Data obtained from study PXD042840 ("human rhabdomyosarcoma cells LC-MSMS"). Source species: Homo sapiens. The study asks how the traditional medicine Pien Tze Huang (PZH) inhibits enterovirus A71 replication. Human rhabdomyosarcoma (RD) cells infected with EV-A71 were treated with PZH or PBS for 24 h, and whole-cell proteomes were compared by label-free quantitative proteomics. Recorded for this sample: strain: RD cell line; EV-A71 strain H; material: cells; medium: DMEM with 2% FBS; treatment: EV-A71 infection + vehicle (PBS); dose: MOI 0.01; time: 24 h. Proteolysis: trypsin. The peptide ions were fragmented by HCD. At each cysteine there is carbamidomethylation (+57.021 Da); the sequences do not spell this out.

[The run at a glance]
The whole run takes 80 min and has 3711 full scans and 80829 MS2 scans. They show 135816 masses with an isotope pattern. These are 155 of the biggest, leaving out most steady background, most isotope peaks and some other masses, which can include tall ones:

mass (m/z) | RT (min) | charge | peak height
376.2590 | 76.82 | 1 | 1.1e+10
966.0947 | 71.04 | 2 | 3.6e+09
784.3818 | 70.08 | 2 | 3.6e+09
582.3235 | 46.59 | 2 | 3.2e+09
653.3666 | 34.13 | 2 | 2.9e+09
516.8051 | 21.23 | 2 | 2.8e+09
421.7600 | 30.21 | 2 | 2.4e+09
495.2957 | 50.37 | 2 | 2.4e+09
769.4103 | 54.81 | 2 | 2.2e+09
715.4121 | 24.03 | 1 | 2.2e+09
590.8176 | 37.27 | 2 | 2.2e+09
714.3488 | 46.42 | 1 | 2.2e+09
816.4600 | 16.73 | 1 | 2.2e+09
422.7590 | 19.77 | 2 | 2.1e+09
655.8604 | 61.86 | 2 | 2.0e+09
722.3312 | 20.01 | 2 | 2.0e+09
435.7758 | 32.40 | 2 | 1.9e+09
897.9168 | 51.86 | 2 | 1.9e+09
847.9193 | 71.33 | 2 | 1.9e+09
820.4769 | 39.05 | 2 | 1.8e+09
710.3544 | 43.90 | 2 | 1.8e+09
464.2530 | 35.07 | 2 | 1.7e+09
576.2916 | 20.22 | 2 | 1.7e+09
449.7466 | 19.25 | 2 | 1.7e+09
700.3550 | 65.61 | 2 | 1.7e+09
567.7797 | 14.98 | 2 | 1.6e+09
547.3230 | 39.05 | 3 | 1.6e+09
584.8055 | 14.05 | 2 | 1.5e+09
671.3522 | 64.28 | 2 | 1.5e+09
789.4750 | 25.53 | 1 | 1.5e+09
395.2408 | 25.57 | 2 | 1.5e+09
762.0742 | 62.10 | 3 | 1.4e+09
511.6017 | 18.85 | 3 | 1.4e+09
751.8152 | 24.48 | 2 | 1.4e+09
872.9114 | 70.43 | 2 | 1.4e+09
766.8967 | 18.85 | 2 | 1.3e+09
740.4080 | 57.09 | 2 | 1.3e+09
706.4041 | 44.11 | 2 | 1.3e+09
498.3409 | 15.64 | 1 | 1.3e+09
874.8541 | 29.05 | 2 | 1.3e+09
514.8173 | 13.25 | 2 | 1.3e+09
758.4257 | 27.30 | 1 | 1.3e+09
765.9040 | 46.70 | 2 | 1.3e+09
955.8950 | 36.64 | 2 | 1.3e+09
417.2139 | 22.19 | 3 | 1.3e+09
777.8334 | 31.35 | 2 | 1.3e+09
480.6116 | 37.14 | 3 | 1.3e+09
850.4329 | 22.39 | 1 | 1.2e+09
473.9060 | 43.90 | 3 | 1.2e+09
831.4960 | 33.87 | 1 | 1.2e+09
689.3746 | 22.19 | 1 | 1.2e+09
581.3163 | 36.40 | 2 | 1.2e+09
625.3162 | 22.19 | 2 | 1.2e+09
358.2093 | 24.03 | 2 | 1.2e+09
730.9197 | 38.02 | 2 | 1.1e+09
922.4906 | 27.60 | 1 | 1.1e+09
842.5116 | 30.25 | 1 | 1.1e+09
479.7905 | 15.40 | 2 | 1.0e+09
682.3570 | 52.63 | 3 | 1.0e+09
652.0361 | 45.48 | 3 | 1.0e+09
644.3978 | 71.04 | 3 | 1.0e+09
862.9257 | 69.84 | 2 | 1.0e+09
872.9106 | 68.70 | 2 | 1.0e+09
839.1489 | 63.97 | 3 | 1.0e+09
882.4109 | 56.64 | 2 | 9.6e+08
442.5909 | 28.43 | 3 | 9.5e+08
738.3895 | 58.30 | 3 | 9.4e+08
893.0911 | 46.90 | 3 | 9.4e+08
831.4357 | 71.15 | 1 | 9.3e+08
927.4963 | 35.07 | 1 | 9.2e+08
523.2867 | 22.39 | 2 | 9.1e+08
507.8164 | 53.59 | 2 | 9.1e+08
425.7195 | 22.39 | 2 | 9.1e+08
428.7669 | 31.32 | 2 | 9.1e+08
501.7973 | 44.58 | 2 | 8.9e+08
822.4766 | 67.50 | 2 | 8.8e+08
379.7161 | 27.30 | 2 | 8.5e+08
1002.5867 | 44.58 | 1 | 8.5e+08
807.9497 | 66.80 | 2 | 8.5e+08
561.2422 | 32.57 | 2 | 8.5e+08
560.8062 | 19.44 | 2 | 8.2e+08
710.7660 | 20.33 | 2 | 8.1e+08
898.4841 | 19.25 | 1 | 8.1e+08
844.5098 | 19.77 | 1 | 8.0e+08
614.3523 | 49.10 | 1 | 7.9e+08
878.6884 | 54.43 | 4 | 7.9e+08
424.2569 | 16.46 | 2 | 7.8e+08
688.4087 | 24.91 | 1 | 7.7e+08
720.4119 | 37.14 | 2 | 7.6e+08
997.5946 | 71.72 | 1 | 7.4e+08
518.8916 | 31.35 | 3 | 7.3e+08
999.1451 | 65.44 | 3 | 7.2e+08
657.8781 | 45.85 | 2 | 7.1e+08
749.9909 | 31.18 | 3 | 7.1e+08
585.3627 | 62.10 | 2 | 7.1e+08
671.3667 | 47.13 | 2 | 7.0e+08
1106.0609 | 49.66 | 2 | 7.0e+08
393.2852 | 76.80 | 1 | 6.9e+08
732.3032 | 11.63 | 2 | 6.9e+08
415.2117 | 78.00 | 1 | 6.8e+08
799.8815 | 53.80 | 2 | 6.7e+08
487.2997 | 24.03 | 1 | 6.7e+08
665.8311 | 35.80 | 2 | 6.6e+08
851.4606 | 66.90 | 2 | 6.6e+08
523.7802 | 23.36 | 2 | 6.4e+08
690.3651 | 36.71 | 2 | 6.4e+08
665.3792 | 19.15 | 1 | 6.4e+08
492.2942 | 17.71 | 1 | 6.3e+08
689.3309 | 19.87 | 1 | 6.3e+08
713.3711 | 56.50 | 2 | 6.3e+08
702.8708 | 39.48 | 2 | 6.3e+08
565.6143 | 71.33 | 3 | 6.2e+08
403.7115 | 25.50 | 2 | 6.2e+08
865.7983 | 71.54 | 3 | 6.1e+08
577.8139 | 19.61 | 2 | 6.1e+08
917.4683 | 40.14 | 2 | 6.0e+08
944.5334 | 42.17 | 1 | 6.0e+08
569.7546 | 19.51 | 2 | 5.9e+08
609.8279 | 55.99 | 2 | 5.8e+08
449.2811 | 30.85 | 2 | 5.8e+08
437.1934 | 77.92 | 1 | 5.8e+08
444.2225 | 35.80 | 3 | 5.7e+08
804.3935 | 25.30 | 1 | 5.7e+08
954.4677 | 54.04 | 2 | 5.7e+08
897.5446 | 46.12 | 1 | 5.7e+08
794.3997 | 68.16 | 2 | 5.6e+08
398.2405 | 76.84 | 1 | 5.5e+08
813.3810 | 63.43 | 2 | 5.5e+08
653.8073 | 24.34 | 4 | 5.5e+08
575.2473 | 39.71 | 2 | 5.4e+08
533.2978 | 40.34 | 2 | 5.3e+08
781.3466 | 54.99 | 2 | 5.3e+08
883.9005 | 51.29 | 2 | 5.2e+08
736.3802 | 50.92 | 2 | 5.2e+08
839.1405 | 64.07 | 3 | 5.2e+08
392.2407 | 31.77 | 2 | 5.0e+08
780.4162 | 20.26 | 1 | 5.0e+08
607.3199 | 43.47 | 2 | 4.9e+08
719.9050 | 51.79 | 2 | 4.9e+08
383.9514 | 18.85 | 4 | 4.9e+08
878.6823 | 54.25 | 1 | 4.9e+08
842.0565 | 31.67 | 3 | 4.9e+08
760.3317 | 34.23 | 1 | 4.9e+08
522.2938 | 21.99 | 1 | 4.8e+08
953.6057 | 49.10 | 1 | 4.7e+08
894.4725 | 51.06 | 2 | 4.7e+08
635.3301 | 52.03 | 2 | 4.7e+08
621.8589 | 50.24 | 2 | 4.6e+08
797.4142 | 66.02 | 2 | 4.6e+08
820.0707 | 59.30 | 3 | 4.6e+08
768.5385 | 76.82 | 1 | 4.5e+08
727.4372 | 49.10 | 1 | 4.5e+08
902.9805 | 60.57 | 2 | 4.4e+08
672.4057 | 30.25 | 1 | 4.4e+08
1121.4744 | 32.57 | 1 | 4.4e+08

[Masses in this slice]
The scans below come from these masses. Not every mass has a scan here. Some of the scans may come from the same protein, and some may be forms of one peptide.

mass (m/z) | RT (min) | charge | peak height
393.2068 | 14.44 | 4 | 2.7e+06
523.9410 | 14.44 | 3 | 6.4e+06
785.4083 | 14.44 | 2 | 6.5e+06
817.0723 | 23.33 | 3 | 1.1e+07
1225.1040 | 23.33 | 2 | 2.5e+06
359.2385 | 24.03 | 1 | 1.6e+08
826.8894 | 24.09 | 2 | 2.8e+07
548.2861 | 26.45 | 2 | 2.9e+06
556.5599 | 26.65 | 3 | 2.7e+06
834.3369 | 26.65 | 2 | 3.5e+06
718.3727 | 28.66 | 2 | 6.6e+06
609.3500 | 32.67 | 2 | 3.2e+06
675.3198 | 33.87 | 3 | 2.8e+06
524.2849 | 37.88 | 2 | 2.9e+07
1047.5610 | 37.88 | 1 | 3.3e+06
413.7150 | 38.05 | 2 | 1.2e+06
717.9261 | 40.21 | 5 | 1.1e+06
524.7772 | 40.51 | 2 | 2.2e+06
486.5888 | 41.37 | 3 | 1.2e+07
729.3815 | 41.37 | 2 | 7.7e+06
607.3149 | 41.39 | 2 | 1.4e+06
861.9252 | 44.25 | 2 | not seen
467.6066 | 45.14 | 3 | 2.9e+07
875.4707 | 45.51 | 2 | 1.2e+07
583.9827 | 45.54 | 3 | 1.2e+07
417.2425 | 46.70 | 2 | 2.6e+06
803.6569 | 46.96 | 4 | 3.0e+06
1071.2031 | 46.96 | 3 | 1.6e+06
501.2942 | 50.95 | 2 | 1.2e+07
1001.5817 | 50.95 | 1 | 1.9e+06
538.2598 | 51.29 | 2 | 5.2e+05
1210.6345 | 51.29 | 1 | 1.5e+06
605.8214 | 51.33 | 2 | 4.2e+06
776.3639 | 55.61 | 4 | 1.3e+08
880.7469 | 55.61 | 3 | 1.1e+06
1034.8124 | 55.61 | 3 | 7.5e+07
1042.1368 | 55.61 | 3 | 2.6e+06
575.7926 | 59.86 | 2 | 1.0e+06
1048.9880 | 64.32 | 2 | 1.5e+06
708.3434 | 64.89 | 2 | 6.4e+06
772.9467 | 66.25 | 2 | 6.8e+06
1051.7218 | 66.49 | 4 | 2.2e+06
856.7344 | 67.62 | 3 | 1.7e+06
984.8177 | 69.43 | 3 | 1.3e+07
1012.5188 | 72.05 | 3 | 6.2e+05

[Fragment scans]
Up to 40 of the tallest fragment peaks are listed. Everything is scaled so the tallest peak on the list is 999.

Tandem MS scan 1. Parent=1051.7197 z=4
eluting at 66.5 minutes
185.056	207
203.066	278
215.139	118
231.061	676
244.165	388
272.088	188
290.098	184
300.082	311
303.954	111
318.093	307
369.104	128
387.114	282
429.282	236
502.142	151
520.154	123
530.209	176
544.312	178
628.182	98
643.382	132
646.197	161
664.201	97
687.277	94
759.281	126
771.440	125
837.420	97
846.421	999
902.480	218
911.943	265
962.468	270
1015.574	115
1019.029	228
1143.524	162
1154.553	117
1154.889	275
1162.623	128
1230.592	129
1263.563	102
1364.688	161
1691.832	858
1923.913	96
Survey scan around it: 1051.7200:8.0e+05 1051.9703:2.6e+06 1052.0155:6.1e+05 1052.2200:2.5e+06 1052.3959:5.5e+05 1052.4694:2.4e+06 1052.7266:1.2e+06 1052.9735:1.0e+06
Suggested sequence: DDSSDGSLEDDDYHATTETIITMPTESDFLMQVDGKPK
Assignment confidence: strong
Peak labels: 203.066 a2; 215.139 internal TI; 231.061 b2; 244.165 y2; 290.098 a3; 300.082 b3-H2O; 318.093 b3; 387.114 b4-H2O; 429.282 y4; 502.142 b5-H2O; 520.154 b5; 530.209 internal PTESD; 544.312 y5; 643.382 y6; 646.197 b7-H2O; 664.201 b7; 759.281 b8-H2O; 771.440 y7; 837.420 y15-H2O^2; 846.421 y15^2; 902.480 y8; 911.943 y16^2; 962.468 y17^2; 1015.574 y9; 1162.623 y10; 1364.688 y12; 1691.832 y15; 1923.913 y17

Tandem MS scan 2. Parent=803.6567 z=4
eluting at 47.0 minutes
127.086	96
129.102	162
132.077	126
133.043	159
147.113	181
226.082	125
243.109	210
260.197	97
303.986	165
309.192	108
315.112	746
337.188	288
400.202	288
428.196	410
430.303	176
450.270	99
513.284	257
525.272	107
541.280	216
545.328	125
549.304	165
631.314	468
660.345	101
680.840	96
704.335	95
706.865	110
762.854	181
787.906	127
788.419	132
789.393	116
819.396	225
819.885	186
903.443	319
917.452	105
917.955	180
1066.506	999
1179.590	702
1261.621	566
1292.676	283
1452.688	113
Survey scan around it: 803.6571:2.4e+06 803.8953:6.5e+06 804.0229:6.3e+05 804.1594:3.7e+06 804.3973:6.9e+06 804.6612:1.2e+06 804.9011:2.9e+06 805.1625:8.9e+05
Suggested sequence: NQKPKPENQDESELLTVPDGWKEPAFSK
Assignment confidence: strong
Peak labels: 129.102 y1-H2O; 147.113 y1; 226.082 b2-NH3; 243.109 b2; 525.272 y9^2; 541.280 internal WKEP; 549.304 y5; 631.314 y11^2; 660.345 y6-H2O; 680.840 y12^2; 762.854 b13^2; 787.906 y14^2; 788.419 y7-H2O; 819.396 b14^2; 917.452 b16-H2O^2; 917.955 b16-NH3^2; 1179.590 b10; 1261.621 y11

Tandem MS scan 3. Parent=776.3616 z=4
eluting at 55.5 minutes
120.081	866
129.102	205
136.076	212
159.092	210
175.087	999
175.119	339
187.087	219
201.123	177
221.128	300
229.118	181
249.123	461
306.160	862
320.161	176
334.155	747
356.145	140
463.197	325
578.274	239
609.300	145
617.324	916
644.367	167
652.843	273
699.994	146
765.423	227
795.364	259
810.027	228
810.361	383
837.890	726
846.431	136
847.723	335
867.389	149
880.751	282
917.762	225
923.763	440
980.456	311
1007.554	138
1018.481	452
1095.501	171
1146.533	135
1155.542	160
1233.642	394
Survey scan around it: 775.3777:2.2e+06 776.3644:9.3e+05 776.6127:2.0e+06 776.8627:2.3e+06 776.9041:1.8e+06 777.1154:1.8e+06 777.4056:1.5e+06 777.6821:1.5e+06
Suggested sequence: FWEVISDEHGIDPTGTYHGDSDLQLDR
Assignment confidence: strong
Peak labels: 120.081 imm(F); 136.076 imm(Y); 159.092 imm(W); 175.119 y1; 201.123 internal IS; 229.118 internal EV; 306.160 a2; 334.155 b2; 463.197 b3; 578.274 y10^2; 644.367 y5; 810.027 y22^3; 810.361 y22^3 isotope; 837.890 y15^2; 846.431 y7; 847.723 y23^3; 880.751 y24^3; 923.763 y25^3; 980.456 y18^2; 1018.481 y9; 1155.542 y10

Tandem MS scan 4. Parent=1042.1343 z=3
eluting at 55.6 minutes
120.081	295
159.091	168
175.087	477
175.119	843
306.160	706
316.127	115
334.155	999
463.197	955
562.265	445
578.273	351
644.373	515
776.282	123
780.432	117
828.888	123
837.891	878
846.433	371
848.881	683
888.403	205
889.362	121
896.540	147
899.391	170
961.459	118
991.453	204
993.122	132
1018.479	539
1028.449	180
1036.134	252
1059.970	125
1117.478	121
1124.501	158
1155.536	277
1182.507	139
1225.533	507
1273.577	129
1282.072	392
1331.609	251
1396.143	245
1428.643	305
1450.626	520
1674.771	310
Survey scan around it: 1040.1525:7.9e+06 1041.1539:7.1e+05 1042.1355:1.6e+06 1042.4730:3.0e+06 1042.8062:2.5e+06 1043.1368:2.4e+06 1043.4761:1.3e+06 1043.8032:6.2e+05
Suggested sequence: no reliable match

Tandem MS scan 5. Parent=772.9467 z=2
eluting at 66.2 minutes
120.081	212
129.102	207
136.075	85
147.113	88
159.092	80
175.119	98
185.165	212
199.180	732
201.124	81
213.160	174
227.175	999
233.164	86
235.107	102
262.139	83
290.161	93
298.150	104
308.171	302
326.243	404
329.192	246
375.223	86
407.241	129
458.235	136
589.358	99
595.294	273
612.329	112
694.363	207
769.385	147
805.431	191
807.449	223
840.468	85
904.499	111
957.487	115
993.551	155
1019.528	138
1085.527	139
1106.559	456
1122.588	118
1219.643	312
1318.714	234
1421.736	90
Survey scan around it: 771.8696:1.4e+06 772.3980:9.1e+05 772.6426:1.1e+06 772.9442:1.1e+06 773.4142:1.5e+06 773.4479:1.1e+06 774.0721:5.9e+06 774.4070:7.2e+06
Suggested sequence: unknown

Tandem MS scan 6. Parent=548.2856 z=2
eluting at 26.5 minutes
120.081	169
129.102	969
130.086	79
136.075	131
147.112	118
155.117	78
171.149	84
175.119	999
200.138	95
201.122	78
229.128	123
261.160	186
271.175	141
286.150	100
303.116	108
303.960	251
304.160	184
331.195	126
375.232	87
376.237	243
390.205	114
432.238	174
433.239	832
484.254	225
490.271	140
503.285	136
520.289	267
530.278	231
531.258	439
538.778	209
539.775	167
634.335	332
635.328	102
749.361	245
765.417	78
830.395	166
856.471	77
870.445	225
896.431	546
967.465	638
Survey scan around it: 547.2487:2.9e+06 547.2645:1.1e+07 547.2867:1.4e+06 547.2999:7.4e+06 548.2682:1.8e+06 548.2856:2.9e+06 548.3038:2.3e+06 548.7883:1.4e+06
Suggested sequence: KAFDMISQR
Assignment confidence: very strong
Peak labels: 120.081 imm(F); 175.119 y1; 200.138 b2; 286.150 y2-NH3; 390.205 y3; 503.285 y4; 539.775 prec-NH3^2; 634.335 y5; 749.361 y6; 896.431 y7; 967.465 y8

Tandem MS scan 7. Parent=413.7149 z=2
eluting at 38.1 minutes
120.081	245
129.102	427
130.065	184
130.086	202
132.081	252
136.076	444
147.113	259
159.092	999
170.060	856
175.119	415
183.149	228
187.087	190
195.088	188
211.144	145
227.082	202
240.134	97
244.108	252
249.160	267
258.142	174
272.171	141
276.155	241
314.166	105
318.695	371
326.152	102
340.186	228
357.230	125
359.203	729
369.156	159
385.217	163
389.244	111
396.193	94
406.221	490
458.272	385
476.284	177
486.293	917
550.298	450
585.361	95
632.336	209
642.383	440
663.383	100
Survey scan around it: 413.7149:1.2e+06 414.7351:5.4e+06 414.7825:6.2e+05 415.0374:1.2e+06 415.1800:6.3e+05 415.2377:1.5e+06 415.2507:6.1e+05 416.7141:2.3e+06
Suggested sequence: [Gln->pyro-Glu]-QAWVSPR
Assignment confidence: very strong
Peak labels: 159.092 imm(W); 175.119 y1; 272.171 y2; 314.166 y5-NH3^2; 359.203 y3; 369.156 b3; 458.272 y4

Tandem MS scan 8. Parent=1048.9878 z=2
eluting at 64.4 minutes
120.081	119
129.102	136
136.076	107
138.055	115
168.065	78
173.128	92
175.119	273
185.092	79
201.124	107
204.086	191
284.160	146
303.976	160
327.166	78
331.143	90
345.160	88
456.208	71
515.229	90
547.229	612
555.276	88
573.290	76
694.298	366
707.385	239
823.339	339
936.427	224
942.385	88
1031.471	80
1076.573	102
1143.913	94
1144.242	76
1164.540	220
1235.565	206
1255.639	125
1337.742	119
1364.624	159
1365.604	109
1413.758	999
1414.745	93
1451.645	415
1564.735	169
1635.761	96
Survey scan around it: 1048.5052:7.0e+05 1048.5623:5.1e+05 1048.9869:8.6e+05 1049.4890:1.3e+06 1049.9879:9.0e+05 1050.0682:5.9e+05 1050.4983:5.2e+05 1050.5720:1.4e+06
Suggested sequence: TTVCALSEADLIEFPCDR
Assignment confidence: very strong
Peak labels: 120.081 imm(F); 173.128 internal TV-CO; 175.119 y1; 185.092 b2-H2O; 201.124 internal TV; 284.160 b3-H2O; 331.143 internal VCA; 345.160 internal CAL; 515.229 b5-H2O; 547.229 y4; 694.298 y5; 823.339 y6; 936.427 y7; 1164.540 y9; 1235.565 y10; 1364.624 y11; 1451.645 y12; 1564.735 y13; 1635.761 y14

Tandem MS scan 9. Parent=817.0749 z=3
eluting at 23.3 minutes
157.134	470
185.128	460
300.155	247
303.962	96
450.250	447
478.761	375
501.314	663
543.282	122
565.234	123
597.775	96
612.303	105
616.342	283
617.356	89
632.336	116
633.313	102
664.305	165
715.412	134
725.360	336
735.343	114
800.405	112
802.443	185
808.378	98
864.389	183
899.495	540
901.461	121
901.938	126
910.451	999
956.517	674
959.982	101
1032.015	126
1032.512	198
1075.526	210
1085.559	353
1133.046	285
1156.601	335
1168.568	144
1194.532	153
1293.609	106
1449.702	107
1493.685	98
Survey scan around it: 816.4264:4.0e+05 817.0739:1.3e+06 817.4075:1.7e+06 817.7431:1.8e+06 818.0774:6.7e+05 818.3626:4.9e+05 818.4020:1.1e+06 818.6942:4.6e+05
Suggested sequence: LADSGSVPHDSQVAEGPSVDTRPK
Assignment confidence: very strong
Peak labels: 157.134 a2; 185.128 b2; 300.155 b3; 450.250 y8^2; 478.761 y9^2; 501.314 y4; 543.282 y10^2; 565.234 internal PHDSQ; 597.775 b12^2; 612.303 b7-H2O; 616.342 y5; 664.305 internal PHDSQV; 715.412 y6; 802.443 y7; 899.495 y8; 901.938 y17-NH3^2; 910.451 y17^2; 956.517 y9; 959.982 y18^2; 1032.015 y20^2; 1032.512 y20^2 isotope; 1075.526 y21^2; 1085.559 y10; 1133.046 y22^2; 1156.601 y11; 1168.568 y23^2; 1194.532 b12; 1293.609 b13; 1493.685 b15

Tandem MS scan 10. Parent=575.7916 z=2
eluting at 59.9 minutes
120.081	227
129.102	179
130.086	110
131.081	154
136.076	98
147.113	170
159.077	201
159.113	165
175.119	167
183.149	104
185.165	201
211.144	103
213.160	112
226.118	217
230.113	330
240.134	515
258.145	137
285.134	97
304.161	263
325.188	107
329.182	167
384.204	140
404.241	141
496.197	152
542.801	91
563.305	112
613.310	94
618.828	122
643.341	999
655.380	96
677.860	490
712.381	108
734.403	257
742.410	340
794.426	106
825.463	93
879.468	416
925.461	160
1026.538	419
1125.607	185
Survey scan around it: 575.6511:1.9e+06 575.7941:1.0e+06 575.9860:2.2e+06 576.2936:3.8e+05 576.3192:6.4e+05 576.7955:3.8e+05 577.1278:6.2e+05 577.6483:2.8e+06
Suggested sequence: PQMFQQLMK
Assignment confidence: moderate
Also possible: PVCKPCYVK - very weak
Peak labels, taking the likeliest candidate: 120.081 imm(F); 129.102 y1-H2O; 130.086 y1-NH3; 147.113 y1; 226.118 b2; 794.426 y6; 925.461 y7

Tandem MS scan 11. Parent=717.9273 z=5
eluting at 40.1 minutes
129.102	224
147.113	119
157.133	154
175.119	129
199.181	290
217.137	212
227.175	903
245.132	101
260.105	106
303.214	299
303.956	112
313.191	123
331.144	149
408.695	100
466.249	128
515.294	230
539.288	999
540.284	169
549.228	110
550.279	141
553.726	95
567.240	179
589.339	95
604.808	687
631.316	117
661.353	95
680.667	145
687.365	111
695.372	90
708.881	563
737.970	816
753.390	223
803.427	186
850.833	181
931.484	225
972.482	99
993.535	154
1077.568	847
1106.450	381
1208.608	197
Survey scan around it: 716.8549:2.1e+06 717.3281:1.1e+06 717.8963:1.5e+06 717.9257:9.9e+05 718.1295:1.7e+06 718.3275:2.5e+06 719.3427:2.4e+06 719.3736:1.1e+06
Suggested sequence: MLPHAPGVQMQAIPEDAVHEDSGDEDGEDPDKR
Assignment confidence: strong
Peak labels: 175.119 y1; 217.137 a2; 245.132 b2; 303.214 y2; 331.144 internal MQA; 408.695 y7^2; 466.249 b9^2; 515.294 y4; 550.279 b5; 631.316 b12^2; 737.970 y20^3; 803.427 b8; 850.833 y15^2; 931.484 b9; 1106.450 y20^2

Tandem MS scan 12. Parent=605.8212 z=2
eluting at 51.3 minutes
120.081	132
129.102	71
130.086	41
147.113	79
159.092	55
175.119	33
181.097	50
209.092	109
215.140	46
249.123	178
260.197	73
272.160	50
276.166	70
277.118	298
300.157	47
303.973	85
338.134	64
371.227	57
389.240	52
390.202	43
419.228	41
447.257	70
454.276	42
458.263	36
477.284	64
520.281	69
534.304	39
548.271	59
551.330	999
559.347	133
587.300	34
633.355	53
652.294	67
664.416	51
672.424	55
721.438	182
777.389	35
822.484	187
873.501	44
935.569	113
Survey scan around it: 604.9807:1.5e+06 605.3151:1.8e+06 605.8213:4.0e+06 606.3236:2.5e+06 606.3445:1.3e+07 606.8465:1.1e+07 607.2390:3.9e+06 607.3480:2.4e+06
Suggested sequence: [Gln->pyro-Glu]-QPESNLGIEIK
Assignment confidence: very strong
Peak labels: 129.102 y1-H2O; 130.086 y1-NH3; 147.113 y1; 181.097 a2; 209.092 b2; 260.197 y2; 300.157 internal GIE; 338.134 b3; 371.227 y3-H2O; 389.240 y3; 559.347 y5; 652.294 b6; 672.424 y6; 873.501 y8

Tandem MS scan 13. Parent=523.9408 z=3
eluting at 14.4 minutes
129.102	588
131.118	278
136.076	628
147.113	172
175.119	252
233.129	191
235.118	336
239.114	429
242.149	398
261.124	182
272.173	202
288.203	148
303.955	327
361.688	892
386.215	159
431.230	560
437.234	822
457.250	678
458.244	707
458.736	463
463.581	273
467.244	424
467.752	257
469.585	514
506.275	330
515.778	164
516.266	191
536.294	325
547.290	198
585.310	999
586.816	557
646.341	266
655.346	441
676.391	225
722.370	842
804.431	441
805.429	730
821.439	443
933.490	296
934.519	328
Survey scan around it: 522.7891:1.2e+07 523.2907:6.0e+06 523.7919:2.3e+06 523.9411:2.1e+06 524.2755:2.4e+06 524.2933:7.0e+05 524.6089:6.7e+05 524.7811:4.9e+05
Suggested sequence: YPHTHLVHQANPR
Assignment confidence: very strong
Peak labels: 136.076 imm(Y); 175.119 y1; 233.129 a2; 235.118 internal PH; 239.114 internal HT; 261.124 b2; 272.173 y2; 361.688 y6^2; 386.215 y3; 437.234 y11^3; 457.250 y4; 469.585 y12^3; 536.294 y9^2; 585.310 y5; 586.816 y10^2; 646.341 y11-H2O^2; 655.346 y11^2; 722.370 y6; 821.439 y7; 934.519 y8

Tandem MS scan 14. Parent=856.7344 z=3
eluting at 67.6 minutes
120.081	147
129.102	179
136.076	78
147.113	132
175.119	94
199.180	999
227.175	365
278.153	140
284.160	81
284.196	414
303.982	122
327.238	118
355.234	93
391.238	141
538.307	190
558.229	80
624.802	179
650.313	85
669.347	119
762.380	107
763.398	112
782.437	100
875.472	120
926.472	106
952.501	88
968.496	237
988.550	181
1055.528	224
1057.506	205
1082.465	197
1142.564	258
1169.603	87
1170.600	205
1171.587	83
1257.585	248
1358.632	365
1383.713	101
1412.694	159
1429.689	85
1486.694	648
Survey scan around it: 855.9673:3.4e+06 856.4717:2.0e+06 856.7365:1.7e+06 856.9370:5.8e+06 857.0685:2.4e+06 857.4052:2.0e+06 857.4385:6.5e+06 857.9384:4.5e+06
Suggested sequence: no peptide assigned

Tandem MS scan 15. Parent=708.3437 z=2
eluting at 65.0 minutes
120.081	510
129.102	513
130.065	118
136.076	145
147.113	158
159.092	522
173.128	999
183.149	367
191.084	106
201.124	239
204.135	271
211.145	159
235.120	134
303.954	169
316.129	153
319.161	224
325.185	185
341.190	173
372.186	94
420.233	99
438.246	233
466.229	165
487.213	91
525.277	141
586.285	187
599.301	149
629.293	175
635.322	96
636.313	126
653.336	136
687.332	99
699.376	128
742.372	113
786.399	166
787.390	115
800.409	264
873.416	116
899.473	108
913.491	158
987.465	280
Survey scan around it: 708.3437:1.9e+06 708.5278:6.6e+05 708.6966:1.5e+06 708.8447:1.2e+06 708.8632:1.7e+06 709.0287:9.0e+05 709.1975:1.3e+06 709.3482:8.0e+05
Suggested sequence: MSPINMLYFN[Deamidated]GK
Assignment confidence: very strong
Peak labels: 120.081 imm(F); 129.102 y1-H2O; 136.076 imm(Y); 147.113 y1; 191.084 a2; 204.135 y2; 316.129 b3; 319.161 y3; 325.185 internal PIN; 466.229 y4; 599.301 y10^2; 629.293 y5; 742.372 y6; 787.390 b7; 873.416 y7; 987.465 y8

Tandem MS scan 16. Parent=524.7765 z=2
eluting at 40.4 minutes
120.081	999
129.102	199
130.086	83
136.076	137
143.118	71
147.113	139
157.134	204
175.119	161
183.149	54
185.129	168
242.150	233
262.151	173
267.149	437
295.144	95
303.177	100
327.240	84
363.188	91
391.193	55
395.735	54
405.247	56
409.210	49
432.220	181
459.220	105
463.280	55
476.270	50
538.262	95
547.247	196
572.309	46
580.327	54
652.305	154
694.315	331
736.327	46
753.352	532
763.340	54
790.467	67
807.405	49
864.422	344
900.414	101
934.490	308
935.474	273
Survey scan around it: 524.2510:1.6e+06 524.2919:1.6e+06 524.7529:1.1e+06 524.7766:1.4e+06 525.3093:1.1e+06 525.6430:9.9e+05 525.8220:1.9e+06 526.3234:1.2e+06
Suggested sequence: LAGLFN[Deamidated]EQR
Assignment confidence: very strong
Peak labels: 120.081 imm(F); 157.134 a2; 175.119 y1; 185.129 b2; 242.150 b3; 303.177 y2; 432.220 y3; 547.247 y4; 694.315 y5; 807.405 y6; 864.422 y7

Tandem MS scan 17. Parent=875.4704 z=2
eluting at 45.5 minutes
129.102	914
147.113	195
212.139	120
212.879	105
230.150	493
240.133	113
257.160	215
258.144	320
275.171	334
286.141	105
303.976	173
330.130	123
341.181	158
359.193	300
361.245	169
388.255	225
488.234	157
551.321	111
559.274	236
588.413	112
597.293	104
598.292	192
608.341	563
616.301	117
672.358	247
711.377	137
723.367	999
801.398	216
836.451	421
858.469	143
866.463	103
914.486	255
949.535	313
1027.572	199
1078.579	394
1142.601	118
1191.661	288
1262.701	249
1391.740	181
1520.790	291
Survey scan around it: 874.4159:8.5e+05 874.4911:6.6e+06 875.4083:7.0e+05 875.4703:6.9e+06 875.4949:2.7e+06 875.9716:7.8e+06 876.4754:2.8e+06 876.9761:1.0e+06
Suggested sequence: TKEEALELIN[Deamidated]GYIQK
Assignment confidence: very strong
Peak labels: 129.102 y1-H2O; 147.113 y1; 212.139 b2-H2O; 230.150 b2; 257.160 y2-H2O; 258.144 y2-NH3; 275.171 y2; 286.141 internal IN[Deamidated]G; 330.130 internal EEA; 341.181 b3-H2O; 359.193 b3; 388.255 y3; 488.234 b4; 551.321 y4; 559.274 b5; 608.341 y5; 672.358 b6; 723.367 y6; 801.398 b7; 836.451 y7; 866.463 prec-H2O^2; 914.486 b8; 949.535 y8; 1027.572 b9; 1078.579 y9; 1142.601 b10; 1191.661 y10; 1262.701 y11; 1391.740 y12; 1520.790 y13

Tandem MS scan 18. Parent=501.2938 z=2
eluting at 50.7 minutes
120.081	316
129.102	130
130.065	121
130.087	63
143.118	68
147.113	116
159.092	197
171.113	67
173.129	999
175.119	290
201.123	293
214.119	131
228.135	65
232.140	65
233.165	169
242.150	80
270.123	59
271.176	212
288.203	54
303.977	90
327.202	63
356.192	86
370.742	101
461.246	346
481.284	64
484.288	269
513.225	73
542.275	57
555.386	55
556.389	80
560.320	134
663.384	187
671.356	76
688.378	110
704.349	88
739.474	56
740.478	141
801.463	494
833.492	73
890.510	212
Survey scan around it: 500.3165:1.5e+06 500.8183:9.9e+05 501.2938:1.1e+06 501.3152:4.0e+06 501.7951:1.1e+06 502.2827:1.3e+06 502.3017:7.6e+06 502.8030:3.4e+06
Suggested sequence: TVLQNWLK
Assignment confidence: very strong
Peak labels: 129.102 y1-H2O; 130.087 y1-NH3; 147.113 y1; 159.092 imm(W); 173.129 a2; 201.123 b2; 356.192 internal LQN; 542.275 internal LQNW; 560.320 y4; 671.356 y5-NH3; 688.378 y5; 801.463 y6

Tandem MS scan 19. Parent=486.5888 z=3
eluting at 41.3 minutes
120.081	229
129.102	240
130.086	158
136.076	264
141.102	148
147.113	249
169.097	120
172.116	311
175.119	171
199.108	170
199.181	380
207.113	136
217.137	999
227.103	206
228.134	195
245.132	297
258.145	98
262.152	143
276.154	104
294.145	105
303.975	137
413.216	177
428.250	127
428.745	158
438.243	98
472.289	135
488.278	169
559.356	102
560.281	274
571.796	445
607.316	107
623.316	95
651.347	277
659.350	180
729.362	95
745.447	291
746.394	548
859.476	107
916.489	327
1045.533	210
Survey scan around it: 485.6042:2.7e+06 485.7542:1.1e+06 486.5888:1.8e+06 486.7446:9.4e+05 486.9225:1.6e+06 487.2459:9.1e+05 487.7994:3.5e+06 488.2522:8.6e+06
Suggested sequence: MIAPEGSLVFHEK
Assignment confidence: very strong
Peak labels: 120.081 imm(F); 129.102 y1-H2O; 130.086 y1-NH3; 141.102 internal AP-CO; 147.113 y1; 169.097 internal AP; 199.108 internal PE-CO; 207.113 y3^2; 217.137 a2; 227.103 internal PE; 245.132 b2; 258.145 y2-H2O; 276.154 y2; 413.216 b4; 560.281 y4; 571.796 y10^2; 607.316 y11^2; 659.350 y5; 859.476 y7; 916.489 y8; 1045.533 b10

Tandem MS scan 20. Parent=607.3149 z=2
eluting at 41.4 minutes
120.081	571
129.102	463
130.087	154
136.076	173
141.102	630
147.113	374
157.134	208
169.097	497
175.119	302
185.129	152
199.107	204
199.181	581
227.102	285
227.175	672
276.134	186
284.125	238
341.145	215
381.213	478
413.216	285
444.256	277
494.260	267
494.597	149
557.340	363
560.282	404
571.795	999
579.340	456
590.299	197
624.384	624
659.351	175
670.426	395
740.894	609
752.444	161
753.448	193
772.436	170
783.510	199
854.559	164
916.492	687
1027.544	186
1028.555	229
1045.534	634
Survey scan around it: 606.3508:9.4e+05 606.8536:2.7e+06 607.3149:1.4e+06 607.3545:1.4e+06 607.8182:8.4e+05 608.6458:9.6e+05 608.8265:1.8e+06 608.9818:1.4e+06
Against scan 19, the neutral mass is about 244.13 Da lighter. The peaks in common include scan 19's y1, y4, y5, y8 and y10^2.
Suggested sequence: APEGSLVFHEK
Assignment confidence: very strong
Peak labels: 120.081 imm(F); 129.102 y1-H2O; 130.087 y1-NH3; 141.102 a2; 147.113 y1; 169.097 b2; 284.125 internal PEG; 413.216 y3; 560.282 y4; 571.795 y10^2; 659.351 y5; 772.436 y6; 916.492 y8; 1045.534 y9

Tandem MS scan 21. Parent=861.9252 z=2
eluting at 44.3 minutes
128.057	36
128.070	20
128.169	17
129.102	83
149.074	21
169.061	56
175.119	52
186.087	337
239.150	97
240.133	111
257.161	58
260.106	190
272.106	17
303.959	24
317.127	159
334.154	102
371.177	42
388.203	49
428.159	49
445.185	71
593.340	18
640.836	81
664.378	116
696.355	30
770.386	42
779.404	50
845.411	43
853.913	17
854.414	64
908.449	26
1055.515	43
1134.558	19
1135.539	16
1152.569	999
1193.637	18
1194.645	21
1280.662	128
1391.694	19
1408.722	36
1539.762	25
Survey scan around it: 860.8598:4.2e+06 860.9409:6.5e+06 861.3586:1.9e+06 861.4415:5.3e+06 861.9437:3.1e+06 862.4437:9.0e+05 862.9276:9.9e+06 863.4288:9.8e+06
Suggested sequence: no confident match

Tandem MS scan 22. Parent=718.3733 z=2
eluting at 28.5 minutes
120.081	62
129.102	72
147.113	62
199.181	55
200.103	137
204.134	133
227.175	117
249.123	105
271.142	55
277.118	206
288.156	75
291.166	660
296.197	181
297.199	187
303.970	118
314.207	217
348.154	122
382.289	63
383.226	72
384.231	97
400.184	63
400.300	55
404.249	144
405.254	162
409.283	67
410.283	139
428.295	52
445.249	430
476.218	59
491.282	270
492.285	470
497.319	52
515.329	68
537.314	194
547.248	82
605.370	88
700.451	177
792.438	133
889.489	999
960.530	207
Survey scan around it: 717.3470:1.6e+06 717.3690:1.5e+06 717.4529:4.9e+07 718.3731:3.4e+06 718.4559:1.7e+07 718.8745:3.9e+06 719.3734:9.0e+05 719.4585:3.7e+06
Suggested sequence: FEAQAPPSAPPAPR
Assignment confidence: strong
Peak labels: 120.081 imm(F); 249.123 a2; 271.142 internal AQA; 277.118 b2; 348.154 b3; 400.184 internal EAQA; 445.249 y9^2; 476.218 b4; 537.314 y5; 547.248 b5; 792.438 y8; 889.489 y9; 960.530 y10

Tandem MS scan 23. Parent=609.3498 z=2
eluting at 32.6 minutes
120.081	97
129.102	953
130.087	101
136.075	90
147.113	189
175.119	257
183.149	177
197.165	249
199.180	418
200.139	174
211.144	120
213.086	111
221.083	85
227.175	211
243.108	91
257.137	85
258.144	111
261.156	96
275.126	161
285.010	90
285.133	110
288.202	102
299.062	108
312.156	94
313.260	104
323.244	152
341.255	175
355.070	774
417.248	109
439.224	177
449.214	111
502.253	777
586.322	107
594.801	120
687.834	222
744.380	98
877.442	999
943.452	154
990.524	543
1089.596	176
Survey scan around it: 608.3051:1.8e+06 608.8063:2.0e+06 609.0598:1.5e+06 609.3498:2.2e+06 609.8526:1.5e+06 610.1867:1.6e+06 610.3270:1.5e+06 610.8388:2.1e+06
Suggested sequence: KVLPLEEAYR
Assignment confidence: strong
Peak labels: 136.075 imm(Y); 175.119 y1; 211.144 b2-NH3; 313.260 a3; 323.244 b3-H2O; 341.255 b3; 439.224 y7^2; 877.442 y7; 990.524 y8; 1089.596 y9

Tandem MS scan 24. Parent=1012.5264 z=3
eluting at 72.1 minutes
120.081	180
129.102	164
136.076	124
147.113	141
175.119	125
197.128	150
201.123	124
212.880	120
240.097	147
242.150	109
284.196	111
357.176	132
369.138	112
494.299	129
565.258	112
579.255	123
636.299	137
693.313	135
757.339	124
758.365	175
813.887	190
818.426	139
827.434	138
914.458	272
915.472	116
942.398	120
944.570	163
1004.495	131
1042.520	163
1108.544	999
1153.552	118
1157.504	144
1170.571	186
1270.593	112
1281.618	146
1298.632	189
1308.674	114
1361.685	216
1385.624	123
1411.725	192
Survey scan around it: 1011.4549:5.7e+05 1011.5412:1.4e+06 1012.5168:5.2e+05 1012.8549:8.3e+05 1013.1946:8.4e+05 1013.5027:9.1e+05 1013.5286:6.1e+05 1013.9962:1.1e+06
Suggested sequence: SLAEDFAEQPIKDAVITVPVFFN[Deamidated]QAER
Assignment confidence: weak
Peak labels: 120.081 imm(F); 175.119 y1; 201.123 b2; 284.196 internal AVI; 758.365 b14^2; 1108.544 y9; 1308.674 y11

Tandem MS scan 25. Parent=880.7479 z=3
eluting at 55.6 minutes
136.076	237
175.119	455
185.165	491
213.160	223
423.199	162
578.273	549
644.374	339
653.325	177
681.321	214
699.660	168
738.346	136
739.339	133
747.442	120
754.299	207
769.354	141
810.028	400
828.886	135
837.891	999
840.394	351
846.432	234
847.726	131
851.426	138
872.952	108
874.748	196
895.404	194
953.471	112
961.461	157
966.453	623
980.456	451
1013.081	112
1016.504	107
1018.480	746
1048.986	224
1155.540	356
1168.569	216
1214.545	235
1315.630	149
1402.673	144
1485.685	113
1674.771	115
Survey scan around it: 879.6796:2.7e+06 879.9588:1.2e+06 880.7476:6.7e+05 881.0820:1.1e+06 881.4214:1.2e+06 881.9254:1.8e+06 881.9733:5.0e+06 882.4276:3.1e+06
Against scan 3, this peptide measures about 462.20 Da lighter. The two peak together, so the shorter may have broken off the longer in the ion source. The peaks in common include that scan's y7, y9, y10, y10^2, y15^2, y18^2, y22^3 and y23^3.
Suggested sequence: VISDEHGIDPTGTYHGDSDLQLDR
Assignment confidence: very strong
Peak labels: 136.076 imm(Y); 175.119 y1; 185.165 a2; 213.160 b2; 423.199 internal HGID; 578.273 y10^2; 644.374 y5; 653.325 a6; 681.321 b6; 738.346 b7; 810.028 y22^3; 828.886 y15-H2O^2; 837.891 y15^2; 840.394 b16^2; 846.432 y7; 847.726 y23^3; 851.426 b8; 874.748 prec-H2O^3; 895.404 y16^2; 961.461 y8; 966.453 b9; 980.456 y18^2; 1018.480 y9; 1048.986 y19^2; 1155.540 y10; 1214.545 y22^2; 1485.685 b14; 1674.771 y15

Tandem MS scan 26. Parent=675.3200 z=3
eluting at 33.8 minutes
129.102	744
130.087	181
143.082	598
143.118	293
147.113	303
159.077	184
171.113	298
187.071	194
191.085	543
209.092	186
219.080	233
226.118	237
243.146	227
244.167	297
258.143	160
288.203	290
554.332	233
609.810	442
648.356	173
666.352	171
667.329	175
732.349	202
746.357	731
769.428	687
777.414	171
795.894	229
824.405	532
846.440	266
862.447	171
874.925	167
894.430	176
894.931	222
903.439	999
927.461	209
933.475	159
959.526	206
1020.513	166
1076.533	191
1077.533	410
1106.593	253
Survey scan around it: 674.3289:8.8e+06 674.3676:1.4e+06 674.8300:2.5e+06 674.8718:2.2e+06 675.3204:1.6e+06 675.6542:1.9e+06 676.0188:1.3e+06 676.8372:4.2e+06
Suggested sequence: SMGTGVSADFSGFQSHRPR
Assignment confidence: strong
Peak labels: 191.085 a2; 219.080 b2; 258.143 internal TGV; 609.810 y10^2; 667.329 y11^2; 746.357 y13^2; 795.894 y14^2; 824.405 y15^2; 874.925 y16^2; 894.430 y17-H2O^2; 894.931 y17-NH3^2; 903.439 y17^2

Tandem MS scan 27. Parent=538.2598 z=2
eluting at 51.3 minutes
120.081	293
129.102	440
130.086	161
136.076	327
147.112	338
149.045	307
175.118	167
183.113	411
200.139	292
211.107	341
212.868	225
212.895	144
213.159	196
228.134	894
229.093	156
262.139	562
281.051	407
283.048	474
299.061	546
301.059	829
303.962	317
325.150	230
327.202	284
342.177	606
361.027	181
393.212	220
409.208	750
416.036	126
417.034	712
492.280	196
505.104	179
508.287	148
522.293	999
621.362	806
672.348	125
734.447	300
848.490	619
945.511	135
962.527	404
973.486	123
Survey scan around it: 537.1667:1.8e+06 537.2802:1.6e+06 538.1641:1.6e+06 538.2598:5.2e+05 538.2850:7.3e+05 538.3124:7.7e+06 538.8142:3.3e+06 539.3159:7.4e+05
Suggested sequence: [Acetyl]-MDAELAEVR
Assignment confidence: weak
Peak labels: 175.118 y1
Probable second peptide in the scan: LNNLVLFDK (2+), giving 147.112 y1; 228.134 b2; 262.139 y2; 342.177 b3; 409.208 y3; 522.293 y4; 621.362 y5; 734.447 y6; 848.490 y7; 962.527 y8

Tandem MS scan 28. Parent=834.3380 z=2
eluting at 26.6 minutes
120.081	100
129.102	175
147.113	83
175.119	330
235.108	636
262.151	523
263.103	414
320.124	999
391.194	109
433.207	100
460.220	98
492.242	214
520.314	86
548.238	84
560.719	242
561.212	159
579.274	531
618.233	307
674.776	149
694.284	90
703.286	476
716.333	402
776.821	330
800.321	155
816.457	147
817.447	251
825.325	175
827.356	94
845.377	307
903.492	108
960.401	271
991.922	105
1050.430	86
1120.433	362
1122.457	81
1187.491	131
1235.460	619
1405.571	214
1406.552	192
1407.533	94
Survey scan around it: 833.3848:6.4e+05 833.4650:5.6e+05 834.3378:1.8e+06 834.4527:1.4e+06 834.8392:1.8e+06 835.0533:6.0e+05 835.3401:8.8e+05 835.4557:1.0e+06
Suggested sequence: DFGLDCDEHSTESR
Assignment confidence: very strong
Peak labels: 120.081 imm(F); 175.119 y1; 235.108 a2; 262.151 y2; 263.103 b2; 320.124 b3; 391.194 y3; 433.207 b4; 492.242 y4; 548.238 b5; 560.719 y9^2; 579.274 y5; 618.233 y10^2; 674.776 y11^2; 694.284 y12-H2O^2; 703.286 y12^2; 716.333 y6; 776.821 y13^2; 825.325 prec-H2O^2; 845.377 y7; 960.401 y8; 1120.433 y9; 1235.460 y10; 1405.571 y12

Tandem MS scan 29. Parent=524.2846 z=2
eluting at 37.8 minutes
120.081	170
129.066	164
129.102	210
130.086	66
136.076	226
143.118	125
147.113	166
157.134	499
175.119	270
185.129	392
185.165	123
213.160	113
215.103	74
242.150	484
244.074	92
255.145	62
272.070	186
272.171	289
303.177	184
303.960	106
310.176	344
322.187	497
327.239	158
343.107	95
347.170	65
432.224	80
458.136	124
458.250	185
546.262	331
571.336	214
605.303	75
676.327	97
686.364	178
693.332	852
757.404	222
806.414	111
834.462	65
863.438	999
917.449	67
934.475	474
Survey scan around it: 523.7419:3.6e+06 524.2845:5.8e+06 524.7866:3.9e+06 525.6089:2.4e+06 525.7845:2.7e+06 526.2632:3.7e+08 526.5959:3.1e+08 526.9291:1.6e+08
Against scan 16, the neutral mass is about 0.98 Da lighter. Recurring here: scan 16's b2, b3, y1, y2 and y3. Shifted by that mass: scan 16's y4 to 546.262, y5 to 693.332, y6 to 806.414, y7 to 863.438.
Suggested sequence: LAGLFNEQR
Assignment confidence: very strong
Peak labels: 120.081 imm(F); 129.066 internal AG; 157.134 a2; 175.119 y1; 185.129 b2; 242.150 b3; 303.177 y2; 347.170 y5^2; 432.224 y3; 546.262 y4; 693.332 y5; 806.414 y6; 863.438 y7; 917.449 y8-NH3; 934.475 y8

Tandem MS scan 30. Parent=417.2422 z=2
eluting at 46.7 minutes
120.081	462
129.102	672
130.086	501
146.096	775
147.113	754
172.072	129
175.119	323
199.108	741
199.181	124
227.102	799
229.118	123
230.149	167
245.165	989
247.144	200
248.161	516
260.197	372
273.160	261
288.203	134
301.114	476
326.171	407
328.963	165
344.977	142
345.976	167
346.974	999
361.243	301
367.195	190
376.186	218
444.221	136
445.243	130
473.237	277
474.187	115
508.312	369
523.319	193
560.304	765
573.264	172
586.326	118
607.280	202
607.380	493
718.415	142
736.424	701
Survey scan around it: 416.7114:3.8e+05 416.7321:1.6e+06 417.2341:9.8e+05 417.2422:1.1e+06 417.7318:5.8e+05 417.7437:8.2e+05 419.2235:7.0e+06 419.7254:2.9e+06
Suggested sequence: no confident match

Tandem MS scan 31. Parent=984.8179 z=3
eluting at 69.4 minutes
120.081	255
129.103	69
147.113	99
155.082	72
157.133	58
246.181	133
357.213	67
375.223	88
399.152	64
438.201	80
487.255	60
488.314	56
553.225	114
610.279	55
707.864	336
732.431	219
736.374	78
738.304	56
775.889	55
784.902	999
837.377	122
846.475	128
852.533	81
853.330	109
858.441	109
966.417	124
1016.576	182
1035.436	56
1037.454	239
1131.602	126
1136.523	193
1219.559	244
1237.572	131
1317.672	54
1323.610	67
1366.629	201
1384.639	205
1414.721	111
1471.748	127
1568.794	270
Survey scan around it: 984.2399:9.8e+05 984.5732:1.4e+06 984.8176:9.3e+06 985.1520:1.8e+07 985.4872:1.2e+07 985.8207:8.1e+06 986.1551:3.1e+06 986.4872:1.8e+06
Suggested sequence: ALDEN[Deamidated]GHDLAVTFPGPGEDGLNPFLEVK
Assignment confidence: strong
Peak labels: 120.081 imm(F); 129.103 y1-H2O; 147.113 y1; 155.082 internal PG; 157.133 a2; 246.181 y2; 357.213 y3-H2O; 375.223 y3; 399.152 internal PGED; 438.201 internal PGPGE; 487.255 internal PFLE; 488.314 y4; 553.225 internal PGPGED; 610.279 b12-H2O^2; 707.864 y13^2; 732.431 y6; 736.374 y14^2; 738.304 b7; 775.889 y15-H2O^2; 784.902 y15^2; 846.475 y7; 853.330 b8; 858.441 y16^2; 966.417 b9; 1016.576 y9; 1037.454 b10; 1131.602 y10; 1136.523 b11; 1219.559 b12-H2O; 1237.572 b12; 1317.672 y12; 1366.629 b13-H2O; 1384.639 b13; 1414.721 y13; 1471.748 y14; 1568.794 y15

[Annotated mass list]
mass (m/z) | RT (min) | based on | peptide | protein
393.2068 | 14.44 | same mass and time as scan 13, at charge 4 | YPHTHLVHQANPR | MSTN
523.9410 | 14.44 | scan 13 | YPHTHLVHQANPR | MSTN
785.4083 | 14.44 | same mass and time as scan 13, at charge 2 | YPHTHLVHQANPR | MSTN
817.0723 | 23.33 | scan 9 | LADSGSVPHDSQVAEGPSVDTRPK | JSRP1
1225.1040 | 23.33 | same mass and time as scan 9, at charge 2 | LADSGSVPHDSQVAEGPSVDTRPK | JSRP1
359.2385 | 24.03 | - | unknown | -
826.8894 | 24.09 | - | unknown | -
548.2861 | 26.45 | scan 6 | KAFDMISQR | GIPC1
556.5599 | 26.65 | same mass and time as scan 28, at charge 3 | DFGLDCDEHSTESR | MSTN
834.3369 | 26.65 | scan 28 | DFGLDCDEHSTESR | MSTN
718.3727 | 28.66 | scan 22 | FEAQAPPSAPPAPR | JSRP1
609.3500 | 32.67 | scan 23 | KVLPLEEAYR | EHD4
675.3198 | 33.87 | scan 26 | SMGTGVSADFSGFQSHRPR | TRIL
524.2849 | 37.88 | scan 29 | LAGLFNEQR | HYOU1
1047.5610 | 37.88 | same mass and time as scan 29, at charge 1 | LAGLFNEQR | HYOU1
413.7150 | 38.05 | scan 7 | [Gln->pyro-Glu]-QAWVSPR | JSRP1
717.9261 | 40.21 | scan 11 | MLPHAPGVQMQAIPEDAVHEDSGDEDGEDPDKR | HDAC2
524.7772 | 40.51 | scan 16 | LAGLFN[Deamidated]EQR | HYOU1
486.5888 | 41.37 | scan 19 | MIAPEGSLVFHEK | PITPNB
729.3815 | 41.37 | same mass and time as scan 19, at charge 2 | MIAPEGSLVFHEK | PITPNB
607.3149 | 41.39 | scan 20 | APEGSLVFHEK | PITPNB
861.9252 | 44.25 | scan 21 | unknown | -
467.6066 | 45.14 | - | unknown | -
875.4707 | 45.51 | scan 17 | TKEEALELIN[Deamidated]GYIQK | PIN1
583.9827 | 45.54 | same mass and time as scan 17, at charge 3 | TKEEALELIN[Deamidated]GYIQK | PIN1
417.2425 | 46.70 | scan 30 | unknown | -
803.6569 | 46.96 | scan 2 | NQKPKPENQDESELLTVPDGWKEPAFSK | KRR1
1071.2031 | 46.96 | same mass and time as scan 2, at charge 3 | NQKPKPENQDESELLTVPDGWKEPAFSK | KRR1
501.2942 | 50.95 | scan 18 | TVLQNWLK | MSTN
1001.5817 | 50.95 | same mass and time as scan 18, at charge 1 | TVLQNWLK | MSTN
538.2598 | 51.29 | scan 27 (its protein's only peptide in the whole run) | [Acetyl]-MDAELAEVR (uncertain) | CENPP, if the peptide is right (rests on one peptide)
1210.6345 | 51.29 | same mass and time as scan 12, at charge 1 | [Gln->pyro-Glu]-QPESNLGIEIK | MSTN
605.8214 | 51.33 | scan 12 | [Gln->pyro-Glu]-QPESNLGIEIK | MSTN
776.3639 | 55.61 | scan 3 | FWEVISDEHGIDPTGTYHGDSDLQLDR | TUBB
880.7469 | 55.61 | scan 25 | VISDEHGIDPTGTYHGDSDLQLDR | TUBB
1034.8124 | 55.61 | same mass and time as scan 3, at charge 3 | FWEVISDEHGIDPTGTYHGDSDLQLDR | TUBB
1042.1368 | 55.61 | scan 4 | unknown | -
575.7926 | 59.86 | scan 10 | PQMFQQLMK (uncertain) | EIF4G1, if the peptide is right
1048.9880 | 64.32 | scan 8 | TTVCALSEADLIEFPCDR | TRIL
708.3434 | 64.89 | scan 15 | MSPINMLYFN[Deamidated]GK | MSTN
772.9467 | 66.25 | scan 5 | unknown | -
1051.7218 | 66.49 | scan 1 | DDSSDGSLEDDDYHATTETIITMPTESDFLMQVDGKPK | MSTN
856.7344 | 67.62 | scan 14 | unknown | -
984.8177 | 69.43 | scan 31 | ALDEN[Deamidated]GHDLAVTFPGPGEDGLNPFLEVK | MSTN
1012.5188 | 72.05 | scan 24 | SLAEDFAEQPIKDAVITVPVFFN[Deamidated]QAER (only a guess) | HYOU1, if the peptide is right

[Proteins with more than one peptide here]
- Scans 1, 12, 13, 15, 18, 28 and 31: 7 peptides of Growth/differentiation factor 8 (MSTN, O14793). These scans cover residues 99-136, 210-256, 267-280, 321-333 and 345-356 of its 375 residues.
- Scans 3 and 25: 2 peptides of Tubulin beta chain (TUBB, P07437). These scans cover residues 20-46 of its 444 residues.
- Scans 7, 9 and 22: 3 peptides of Junctional sarcoplasmic reticulum protein 1 (JSRP1, Q96MG2). These scans cover residues 41-64, 179-192 and 304-310 of its 331 residues.
- Scans 8 and 26: 2 peptides of TLR4 interactor with leucine rich repeats (TRIL, Q7L0X0). These scans cover residues 750-786 of its 811 residues.
- Scans 19 and 20: 2 peptides of Phosphatidylinositol transfer protein beta isoform (PITPNB, P48739). These scans cover residues 74-86 of its 271 residues.